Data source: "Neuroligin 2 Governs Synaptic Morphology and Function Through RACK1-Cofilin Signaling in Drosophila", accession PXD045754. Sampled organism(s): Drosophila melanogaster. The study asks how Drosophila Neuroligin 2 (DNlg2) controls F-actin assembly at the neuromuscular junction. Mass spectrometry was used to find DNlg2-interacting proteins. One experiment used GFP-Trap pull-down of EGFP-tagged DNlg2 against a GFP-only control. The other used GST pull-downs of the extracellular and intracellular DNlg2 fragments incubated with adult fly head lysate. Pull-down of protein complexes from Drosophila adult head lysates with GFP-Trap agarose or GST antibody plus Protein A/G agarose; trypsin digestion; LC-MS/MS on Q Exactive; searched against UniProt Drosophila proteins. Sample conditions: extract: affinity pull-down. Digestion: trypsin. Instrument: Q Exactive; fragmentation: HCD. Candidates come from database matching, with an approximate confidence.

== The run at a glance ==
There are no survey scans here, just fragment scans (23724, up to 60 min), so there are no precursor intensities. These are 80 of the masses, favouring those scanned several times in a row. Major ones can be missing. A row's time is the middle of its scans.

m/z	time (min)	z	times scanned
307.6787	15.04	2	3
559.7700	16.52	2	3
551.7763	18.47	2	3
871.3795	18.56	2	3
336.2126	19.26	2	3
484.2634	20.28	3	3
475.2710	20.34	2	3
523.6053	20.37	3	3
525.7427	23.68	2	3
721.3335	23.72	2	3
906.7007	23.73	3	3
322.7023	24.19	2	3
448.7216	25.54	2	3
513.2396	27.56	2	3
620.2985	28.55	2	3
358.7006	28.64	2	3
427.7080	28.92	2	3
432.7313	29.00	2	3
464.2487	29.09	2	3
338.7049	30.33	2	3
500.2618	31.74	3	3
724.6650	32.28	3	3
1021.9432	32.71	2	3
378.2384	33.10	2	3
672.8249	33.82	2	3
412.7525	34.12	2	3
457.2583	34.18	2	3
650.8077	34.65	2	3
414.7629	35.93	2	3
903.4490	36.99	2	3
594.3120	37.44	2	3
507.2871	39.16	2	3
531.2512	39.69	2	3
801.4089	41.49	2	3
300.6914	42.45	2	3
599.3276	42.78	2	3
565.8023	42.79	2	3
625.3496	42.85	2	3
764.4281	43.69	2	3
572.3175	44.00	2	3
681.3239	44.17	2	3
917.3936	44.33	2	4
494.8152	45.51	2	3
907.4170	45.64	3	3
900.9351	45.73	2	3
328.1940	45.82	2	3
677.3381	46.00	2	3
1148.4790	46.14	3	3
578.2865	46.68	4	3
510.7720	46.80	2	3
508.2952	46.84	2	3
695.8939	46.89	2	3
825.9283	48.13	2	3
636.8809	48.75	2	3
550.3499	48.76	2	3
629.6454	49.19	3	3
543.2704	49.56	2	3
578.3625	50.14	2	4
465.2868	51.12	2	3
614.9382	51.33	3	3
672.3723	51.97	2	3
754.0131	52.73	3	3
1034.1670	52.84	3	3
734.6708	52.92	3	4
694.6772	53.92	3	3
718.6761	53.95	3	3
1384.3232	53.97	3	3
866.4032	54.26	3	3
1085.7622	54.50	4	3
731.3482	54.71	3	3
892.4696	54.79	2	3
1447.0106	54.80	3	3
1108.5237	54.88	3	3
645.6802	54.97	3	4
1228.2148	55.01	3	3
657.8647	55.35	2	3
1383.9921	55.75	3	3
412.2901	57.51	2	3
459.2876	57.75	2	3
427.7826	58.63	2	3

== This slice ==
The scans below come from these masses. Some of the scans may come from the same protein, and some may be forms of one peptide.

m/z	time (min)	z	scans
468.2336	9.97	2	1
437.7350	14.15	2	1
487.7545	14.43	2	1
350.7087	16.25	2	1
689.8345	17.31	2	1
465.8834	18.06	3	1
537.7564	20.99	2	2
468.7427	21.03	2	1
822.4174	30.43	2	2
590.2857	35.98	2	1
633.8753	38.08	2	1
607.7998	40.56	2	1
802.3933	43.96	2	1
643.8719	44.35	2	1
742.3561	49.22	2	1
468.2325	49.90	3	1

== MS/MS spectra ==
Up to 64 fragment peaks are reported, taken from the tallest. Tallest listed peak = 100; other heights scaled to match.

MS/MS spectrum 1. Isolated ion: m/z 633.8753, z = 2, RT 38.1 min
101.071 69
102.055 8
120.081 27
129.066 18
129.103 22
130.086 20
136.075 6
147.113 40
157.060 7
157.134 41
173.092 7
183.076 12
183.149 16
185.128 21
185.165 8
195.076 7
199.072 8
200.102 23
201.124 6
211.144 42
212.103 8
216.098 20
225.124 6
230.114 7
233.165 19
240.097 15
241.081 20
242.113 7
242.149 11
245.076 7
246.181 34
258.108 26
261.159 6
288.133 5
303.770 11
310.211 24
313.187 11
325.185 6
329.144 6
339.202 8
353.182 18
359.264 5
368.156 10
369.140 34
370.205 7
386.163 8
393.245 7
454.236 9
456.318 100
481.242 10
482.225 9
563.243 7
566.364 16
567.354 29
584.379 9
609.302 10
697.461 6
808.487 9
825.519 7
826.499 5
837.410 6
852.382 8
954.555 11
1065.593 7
Fragment ions:
- imm. Q, 101.07
- imm. E, 102.06
- y1-H2O, 129.10
- y1-NH3, 130.09
- y1, 147.11
- a2, 157.13
- b2, 185.13
- y2, 246.18
- int PLV, 310.21
- b3, 313.19
- int AQE, 329.14
- int IQP, 339.20
- y3, 359.26
- int QIQ, 370.21
- y4, 456.32
- y5-NH3, 567.35
- y5, 584.38
- y6, 697.46
- y7-NH3, 808.49
- y7, 825.52
- y8, 954.56
- y9-NH3, 1065.59
Best hit: LAQEQIQPLVK
Chance of being right: 99%

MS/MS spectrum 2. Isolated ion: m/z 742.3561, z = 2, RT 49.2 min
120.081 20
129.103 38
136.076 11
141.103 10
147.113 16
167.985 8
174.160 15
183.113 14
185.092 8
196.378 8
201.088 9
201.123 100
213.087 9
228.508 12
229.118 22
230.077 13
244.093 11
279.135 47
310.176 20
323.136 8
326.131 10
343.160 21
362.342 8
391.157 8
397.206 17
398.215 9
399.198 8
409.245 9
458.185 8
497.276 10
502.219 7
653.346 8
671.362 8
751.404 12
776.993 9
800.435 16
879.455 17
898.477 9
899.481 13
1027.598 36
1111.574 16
Fragment ions:
- imm. F, 120.08
- y1-H2O, 129.10
- imm. Y, 136.08
- y1, 147.11
- a2, 201.12
- b2, 229.12
- int ND, 230.08
- int NE, 244.09
- y2, 310.18
- b3-NH3, 326.13
- b3, 343.16
- y3, 409.25
- b4, 458.19
- y6, 751.40
- y8, 879.46
Best hit: DLNDFGAVNEVYK
Chance of being right: 99%

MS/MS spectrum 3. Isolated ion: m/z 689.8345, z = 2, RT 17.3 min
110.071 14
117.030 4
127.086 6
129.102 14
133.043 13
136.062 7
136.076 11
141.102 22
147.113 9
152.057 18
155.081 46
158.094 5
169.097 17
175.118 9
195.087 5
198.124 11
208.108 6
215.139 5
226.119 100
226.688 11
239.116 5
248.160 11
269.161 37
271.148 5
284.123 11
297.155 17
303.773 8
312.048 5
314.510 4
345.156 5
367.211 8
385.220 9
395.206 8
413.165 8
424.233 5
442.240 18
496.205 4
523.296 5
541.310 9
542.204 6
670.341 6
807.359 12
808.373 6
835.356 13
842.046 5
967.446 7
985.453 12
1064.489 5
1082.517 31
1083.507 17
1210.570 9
Fragment ions:
- imm. H, 110.07
- int PG-CO, 127.09
- y1-H2O, 129.10
- a2, 141.10
- y1, 147.11
- int PG, 155.08
- b2, 169.10
- int GH, 195.09
- a3, 198.12
- b3-H2O, 208.11
- b3, 226.12
- int HT, 239.12
- y2, 248.16
- a4, 269.16
- int PGE, 284.12
- b4, 297.16
- y3-H2O, 367.21
- y3, 385.22
- int VGHT, 395.21
- int PGEE, 413.17
- y4-H2O, 424.23
- y4, 442.24
- y5-H2O, 523.30
- y5, 541.31
- y9-H2O, 967.45
- y9, 985.45
- y10, 1082.52
- y12, 1210.57
Best hit: APGAPGEEEVGHTK
Chance of being right: 99%

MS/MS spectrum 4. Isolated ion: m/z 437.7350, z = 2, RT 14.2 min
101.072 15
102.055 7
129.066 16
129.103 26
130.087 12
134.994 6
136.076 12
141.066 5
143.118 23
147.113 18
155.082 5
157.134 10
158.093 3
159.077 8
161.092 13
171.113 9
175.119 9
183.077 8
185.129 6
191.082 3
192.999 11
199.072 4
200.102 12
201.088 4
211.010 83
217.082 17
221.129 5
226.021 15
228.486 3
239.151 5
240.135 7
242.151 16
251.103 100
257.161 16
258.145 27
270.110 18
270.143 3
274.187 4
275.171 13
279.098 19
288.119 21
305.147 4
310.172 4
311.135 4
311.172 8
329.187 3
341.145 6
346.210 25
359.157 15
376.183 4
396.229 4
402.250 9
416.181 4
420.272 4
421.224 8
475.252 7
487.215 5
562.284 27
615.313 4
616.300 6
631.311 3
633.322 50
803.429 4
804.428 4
Fragment ions:
- a2, 101.07
- imm. E, 102.06
- b2, 129.07
- y1-H2O, 129.10
- y1-NH3, 130.09
- y1, 147.11
- b3, 242.15
- y2-H2O, 257.16
- y2-NH3, 258.15
- int ASE-H2O, 270.11
- y2, 275.17
- int ASE, 288.12
- y3-NH3, 329.19
- y3, 346.21
- int ASEA, 359.16
- int SEAQ, 416.18
- y4, 475.25
- y5, 562.28
- y6-H2O, 615.31
- y6-NH3, 616.30
- y6, 633.32
- y8, 803.43
Best hit: AGIASEAQK
Chance of being right: 99%

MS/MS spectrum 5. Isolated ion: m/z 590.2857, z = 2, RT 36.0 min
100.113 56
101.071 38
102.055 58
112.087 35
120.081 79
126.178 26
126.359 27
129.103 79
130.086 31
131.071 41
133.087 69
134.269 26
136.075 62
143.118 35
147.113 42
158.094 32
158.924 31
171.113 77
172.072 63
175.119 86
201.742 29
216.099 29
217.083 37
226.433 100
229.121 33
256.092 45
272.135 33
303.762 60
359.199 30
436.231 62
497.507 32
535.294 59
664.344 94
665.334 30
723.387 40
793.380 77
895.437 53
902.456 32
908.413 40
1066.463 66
Fragment ions:
- imm. E, 102.06
- imm. R-NH3, 112.09
- imm. F, 120.08
- a2, 143.12
- y1-NH3, 158.09
- b2, 171.11
- y1, 175.12
- y2-NH3, 272.14
- y3, 436.23
- y4, 535.29
- y5, 664.34
- y6, 793.38
- y7, 908.41
- y9, 1066.46
Best hit: LGTDEEVFNR
Chance of being right: 99%

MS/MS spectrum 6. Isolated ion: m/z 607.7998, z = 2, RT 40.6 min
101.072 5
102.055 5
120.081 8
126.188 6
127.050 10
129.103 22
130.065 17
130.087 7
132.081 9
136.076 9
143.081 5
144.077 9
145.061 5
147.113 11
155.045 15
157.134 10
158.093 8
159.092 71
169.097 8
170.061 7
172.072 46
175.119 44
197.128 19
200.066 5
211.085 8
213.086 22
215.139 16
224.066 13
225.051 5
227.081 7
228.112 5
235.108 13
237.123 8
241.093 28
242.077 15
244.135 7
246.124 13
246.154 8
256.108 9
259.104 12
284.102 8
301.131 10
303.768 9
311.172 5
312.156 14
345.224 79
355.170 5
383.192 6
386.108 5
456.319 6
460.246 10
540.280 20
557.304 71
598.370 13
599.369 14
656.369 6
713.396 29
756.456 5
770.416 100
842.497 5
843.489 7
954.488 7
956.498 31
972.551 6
Fragment ions:
- int GS-H2O, 127.05
- a2, 144.08
- int GS, 145.06
- b2-NH3, 155.05
- y1-NH3, 158.09
- imm. W, 159.09
- b2, 172.07
- y1, 175.12
- int VP, 197.13
- int PD, 213.09
- b3-H2O, 241.09
- b3-NH3, 242.08
- y2, 246.15
- b3, 259.10
- int WGG, 301.13
- int GGVP, 311.17
- int VPD, 312.16
- y3, 345.22
- int PDVA, 383.19
- y4, 460.25
- y5-NH3, 540.28
- y5, 557.30
- y6, 656.37
- y7, 713.40
- y8, 770.42
- y9, 956.50
Best hit: NGSWGGVPDVAR
Chance of being right: 99%

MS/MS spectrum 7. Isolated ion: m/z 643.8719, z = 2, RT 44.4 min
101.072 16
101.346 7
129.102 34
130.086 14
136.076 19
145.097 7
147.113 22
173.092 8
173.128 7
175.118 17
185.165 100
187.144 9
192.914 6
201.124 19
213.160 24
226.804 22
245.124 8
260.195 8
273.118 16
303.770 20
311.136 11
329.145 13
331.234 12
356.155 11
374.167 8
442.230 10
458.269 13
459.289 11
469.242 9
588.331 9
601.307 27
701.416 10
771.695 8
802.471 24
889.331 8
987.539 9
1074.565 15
Fragment ions:
- imm. Q, 101.07
- y1-H2O, 129.10
- y1-NH3, 130.09
- y1, 147.11
- int LS-CO, 173.13
- a2, 185.17
- int LS, 201.12
- b2, 213.16
- y2, 260.20
- int SGQ, 273.12
- int EQA-H2O, 311.14
- int EQA, 329.15
- y3, 331.23
- int SGQT, 374.17
- int IEQA, 442.23
- y4, 459.29
- y5, 588.33
- y6, 701.42
- y7, 802.47
- y9, 987.54
- y10, 1074.57
Best hit: VLSGQTIEQAIK
Chance of being right: 99%

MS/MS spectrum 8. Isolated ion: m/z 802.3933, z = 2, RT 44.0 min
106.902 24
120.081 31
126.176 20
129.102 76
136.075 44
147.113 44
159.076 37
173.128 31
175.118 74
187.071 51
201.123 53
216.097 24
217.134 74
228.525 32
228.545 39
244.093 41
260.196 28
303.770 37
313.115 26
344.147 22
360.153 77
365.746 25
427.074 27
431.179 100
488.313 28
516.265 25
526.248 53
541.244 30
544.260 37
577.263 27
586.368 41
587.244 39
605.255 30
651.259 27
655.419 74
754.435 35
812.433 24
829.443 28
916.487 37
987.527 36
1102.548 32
Fragment ions:
- imm. F, 120.08
- a2, 159.08
- y1, 175.12
- b2, 187.07
- int PFD, 360.15
- y5, 586.37
- y7-NH3, 812.43
- y7, 829.44
- y8, 916.49
- y9, 987.53
- y10, 1102.55
Best hit: DAAPFDASQDAQVLR
Chance of being right: 95%

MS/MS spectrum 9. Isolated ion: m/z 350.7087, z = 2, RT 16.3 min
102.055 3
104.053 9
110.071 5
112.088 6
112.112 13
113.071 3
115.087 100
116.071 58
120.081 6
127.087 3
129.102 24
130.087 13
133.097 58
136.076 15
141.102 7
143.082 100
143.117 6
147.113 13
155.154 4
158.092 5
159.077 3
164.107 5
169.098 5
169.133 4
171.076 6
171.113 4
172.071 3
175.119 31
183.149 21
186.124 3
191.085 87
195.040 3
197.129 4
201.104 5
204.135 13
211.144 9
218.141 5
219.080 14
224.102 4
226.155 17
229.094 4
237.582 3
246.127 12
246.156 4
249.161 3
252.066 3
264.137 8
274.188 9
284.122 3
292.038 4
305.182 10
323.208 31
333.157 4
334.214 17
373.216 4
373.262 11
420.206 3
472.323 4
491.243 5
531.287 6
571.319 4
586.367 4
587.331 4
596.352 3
Fragment ions:
- imm. R-NH3, 112.09
- y1-NH3, 158.09
- b2, 172.07
- y1, 175.12
- b3, 229.09
- y2, 274.19
- y3, 373.26
- y4, 472.32
- y6, 586.37
Best hit: NGGVVVR
Chance of being right: 90%

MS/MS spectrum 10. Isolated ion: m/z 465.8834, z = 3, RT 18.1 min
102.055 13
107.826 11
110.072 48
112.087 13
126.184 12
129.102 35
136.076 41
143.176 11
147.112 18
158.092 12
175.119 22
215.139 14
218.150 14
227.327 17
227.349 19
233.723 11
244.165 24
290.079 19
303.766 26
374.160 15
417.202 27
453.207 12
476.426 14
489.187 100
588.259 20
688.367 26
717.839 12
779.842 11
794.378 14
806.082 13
Fragment ions:
- imm. E, 102.06
- imm. R-NH3, 112.09
- y1-H2O, 129.10
- y1, 147.11
- y2, 218.15
- b3, 374.16
- b4, 489.19
- b5, 588.26
Best hit: RGC[Carbamidomethyl]DVTTC[Carbamidomethyl]EVAK
Chance of being right: 90%

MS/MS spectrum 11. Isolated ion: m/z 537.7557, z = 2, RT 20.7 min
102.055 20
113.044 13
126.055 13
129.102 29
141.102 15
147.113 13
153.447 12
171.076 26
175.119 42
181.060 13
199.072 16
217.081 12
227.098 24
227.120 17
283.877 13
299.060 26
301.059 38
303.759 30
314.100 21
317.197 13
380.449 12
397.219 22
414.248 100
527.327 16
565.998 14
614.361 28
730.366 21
Fragment ions:
- a1, 102.06
- y1, 175.12
- b2-H2O, 199.07
- b2, 217.08
- b3-H2O, 314.10
- y3, 317.20
- y4-NH3, 397.22
- y4, 414.25
- y5, 527.33
- y6, 614.36
Best hit: ESDESIPAAR
Chance of being right: 99%

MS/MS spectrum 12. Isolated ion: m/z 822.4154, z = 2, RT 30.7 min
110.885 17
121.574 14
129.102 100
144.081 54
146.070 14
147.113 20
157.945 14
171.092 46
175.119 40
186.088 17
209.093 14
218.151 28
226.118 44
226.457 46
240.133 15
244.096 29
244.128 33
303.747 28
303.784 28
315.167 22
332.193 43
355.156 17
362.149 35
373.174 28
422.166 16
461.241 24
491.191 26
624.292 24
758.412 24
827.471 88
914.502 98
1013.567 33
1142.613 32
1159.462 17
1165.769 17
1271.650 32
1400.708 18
Fragment ions:
- y1, 175.12
- b2-H2O, 226.12
- b2, 244.13
- b3-H2O, 355.16
- b3, 373.17
- y7, 827.47
- y8, 914.50
- y9, 1013.57
- y10, 1142.61
- y11, 1271.65
- y12, 1400.71
Best hit: DKEEEVSPSLQVQR
Chance of being right: 99%

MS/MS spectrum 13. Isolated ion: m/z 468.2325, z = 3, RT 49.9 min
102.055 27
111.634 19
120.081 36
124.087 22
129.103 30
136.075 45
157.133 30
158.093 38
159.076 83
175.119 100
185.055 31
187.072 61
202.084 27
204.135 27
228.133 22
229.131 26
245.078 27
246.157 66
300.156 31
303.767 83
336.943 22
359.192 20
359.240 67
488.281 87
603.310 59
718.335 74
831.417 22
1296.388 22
Fragment ions:
- imm. E, 102.06
- y1-NH3, 158.09
- a2, 159.08
- y1, 175.12
- b2, 187.07
- int NS, 202.08
- int LN, 228.13
- y2-NH3, 229.13
- int DE, 245.08
- y2, 246.16
- b3, 300.16
- y3, 359.24
- y4, 488.28
- y5, 603.31
- y6, 718.34
- y7, 831.42
Best hit: DALNSALDDELAR
Chance of being right: 99%

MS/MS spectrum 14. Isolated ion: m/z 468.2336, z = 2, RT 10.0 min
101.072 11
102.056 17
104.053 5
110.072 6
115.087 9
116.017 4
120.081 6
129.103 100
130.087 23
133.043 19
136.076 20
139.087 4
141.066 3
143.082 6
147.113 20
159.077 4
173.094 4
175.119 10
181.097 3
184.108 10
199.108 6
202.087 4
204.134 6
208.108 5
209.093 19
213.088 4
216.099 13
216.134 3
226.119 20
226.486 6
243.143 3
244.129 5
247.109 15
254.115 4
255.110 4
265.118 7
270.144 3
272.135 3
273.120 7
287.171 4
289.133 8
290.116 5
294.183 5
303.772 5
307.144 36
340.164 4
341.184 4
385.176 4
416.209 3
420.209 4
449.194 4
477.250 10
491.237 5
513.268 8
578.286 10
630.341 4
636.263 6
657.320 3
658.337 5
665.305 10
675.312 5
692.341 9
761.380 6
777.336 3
Fragment ions:
- y1-H2O, 129.10
- y1-NH3, 130.09
- imm. C(cam), 133.04
- y1, 147.11
- a2, 216.13
- b2-H2O, 226.12
- b2, 244.13
- int NTG-H2O, 255.11
- int NTG, 273.12
- y2-H2O, 289.13
- y2-NH3, 290.12
- y2, 307.14
- b3-H2O, 340.16
- y4, 477.25
- y6-NH3, 675.31
- y6, 692.34
Best hit: DKNTGLC[Carbamidomethyl]K
Chance of being right: 99%

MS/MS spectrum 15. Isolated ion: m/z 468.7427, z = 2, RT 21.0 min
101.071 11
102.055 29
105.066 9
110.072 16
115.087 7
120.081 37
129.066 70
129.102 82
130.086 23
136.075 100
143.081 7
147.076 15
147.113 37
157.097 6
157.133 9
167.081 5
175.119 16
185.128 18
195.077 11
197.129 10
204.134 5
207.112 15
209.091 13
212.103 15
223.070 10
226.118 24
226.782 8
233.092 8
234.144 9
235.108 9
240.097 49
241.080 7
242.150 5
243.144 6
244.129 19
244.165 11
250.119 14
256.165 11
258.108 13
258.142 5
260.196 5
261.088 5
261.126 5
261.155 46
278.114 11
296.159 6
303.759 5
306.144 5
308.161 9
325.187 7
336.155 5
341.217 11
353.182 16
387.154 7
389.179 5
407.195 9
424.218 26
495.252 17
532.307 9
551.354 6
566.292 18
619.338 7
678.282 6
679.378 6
Fragment ions:
- imm. Q, 101.07
- a1, 102.06
- int AA-CO, 115.09
- y1-H2O, 129.10
- y1-NH3, 130.09
- imm. Y, 136.08
- int AA, 143.08
- y1, 147.11
- int LA-CO, 157.13
- int LA, 185.13
- int AY-CO, 207.11
- int AY, 235.11
- b2-H2O, 240.10
- b2-NH3, 241.08
- int QL, 242.15
- y2-H2O, 243.14
- y2-NH3, 244.13
- int YN-CO, 250.12
- int LAA, 256.17
- b2, 258.11
- y2, 261.16
- int YN, 278.11
- int AAY, 306.14
- b3-H2O, 353.18
- y3-NH3, 407.20
- y3, 424.22
- y4, 495.25
- y5, 566.29
- y6, 679.38
Best hit: EQLAAYNK
Chance of being right: 99%

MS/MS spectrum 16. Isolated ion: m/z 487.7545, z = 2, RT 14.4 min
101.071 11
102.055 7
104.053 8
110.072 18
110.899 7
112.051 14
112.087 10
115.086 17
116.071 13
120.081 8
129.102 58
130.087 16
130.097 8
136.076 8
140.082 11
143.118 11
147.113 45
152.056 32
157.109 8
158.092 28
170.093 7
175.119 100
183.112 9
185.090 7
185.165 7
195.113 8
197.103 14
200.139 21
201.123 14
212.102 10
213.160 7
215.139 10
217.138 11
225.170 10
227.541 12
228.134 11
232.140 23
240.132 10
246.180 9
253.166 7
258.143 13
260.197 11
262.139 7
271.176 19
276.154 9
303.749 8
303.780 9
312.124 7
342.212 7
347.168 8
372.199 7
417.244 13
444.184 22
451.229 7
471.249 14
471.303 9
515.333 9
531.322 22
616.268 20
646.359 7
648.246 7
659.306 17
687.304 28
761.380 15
Fragment ions:
- imm. R-NH3, 112.09
- y1-H2O, 157.11
- y1-NH3, 158.09
- y1, 175.12
- b2-NH3, 197.10
- y2-NH3, 271.18
- y3-NH3, 342.21
- b4, 444.18
- y5, 531.32
- b6, 616.27
- a7, 659.31
- b7, 687.30
- y7, 761.38
Best hit: GRDDTAAIR
Chance of being right: 99%

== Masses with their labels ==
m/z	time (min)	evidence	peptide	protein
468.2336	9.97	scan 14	DKNTGLC[Carbamidomethyl]K	eIF3g1
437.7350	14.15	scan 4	AGIASEAQK	mAcon1
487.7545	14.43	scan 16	GRDDTAAIR	eIF3g1
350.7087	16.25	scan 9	NGGVVVR	Daao2
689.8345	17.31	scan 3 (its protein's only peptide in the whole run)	APGAPGEEEVGHTK	CHOp24 (rests on one peptide)
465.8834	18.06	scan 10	RGC[Carbamidomethyl]DVTTC[Carbamidomethyl]EVAK	coro
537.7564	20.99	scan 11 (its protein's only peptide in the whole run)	ESDESIPAAR	Fatty acyl-CoA reductase (Q7K3T3) (rests on one peptide)
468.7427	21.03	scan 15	EQLAAYNK	Daao2
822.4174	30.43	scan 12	DKEEEVSPSLQVQR	Dhc64C
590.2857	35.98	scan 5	LGTDEEVFNR	AnxB10
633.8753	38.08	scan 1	LAQEQIQPLVK	Short/branched chain specific acyl-CoA dehydrogenase, mitochondrial (Q9VVU1)
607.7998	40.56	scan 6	NGSWGGVPDVAR	mAcon1
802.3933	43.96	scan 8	DAAPFDASQDAQVLR	AnxB10
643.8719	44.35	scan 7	VLSGQTIEQAIK	AnxB10
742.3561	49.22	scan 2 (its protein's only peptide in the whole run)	DLNDFGAVNEVYK	UK114 (rests on one peptide)
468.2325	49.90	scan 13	DALNSALDDELAR	Pdhb

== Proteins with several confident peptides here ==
- Scans 4 and 6: 2 peptides of Aconitate hydratase, mitochondrial (mAcon1, Q9VIE8). These scans cover residues 320-328 and 645-656 of its 787 residues.
- Scans 5, 7 and 8: 3 peptides of Annexin B10 (AnxB10, P22465). These scans cover residues 11-25, 188-197 and 216-227 of its 321 residues.
- Scans 9 and 15: 2 peptides of D-amino acid oxidase 2, isoform A (Daao2, Q9VM80). These scans cover residues 125-132 and 165-171 of its 341 residues.
- Scans 14 and 16: 2 peptides of Eukaryotic translation initiation factor 3 subunit G-1 (eIF3g1, Q9W4X7). These scans cover residues 183-191 and 222-229 of its 269 residues.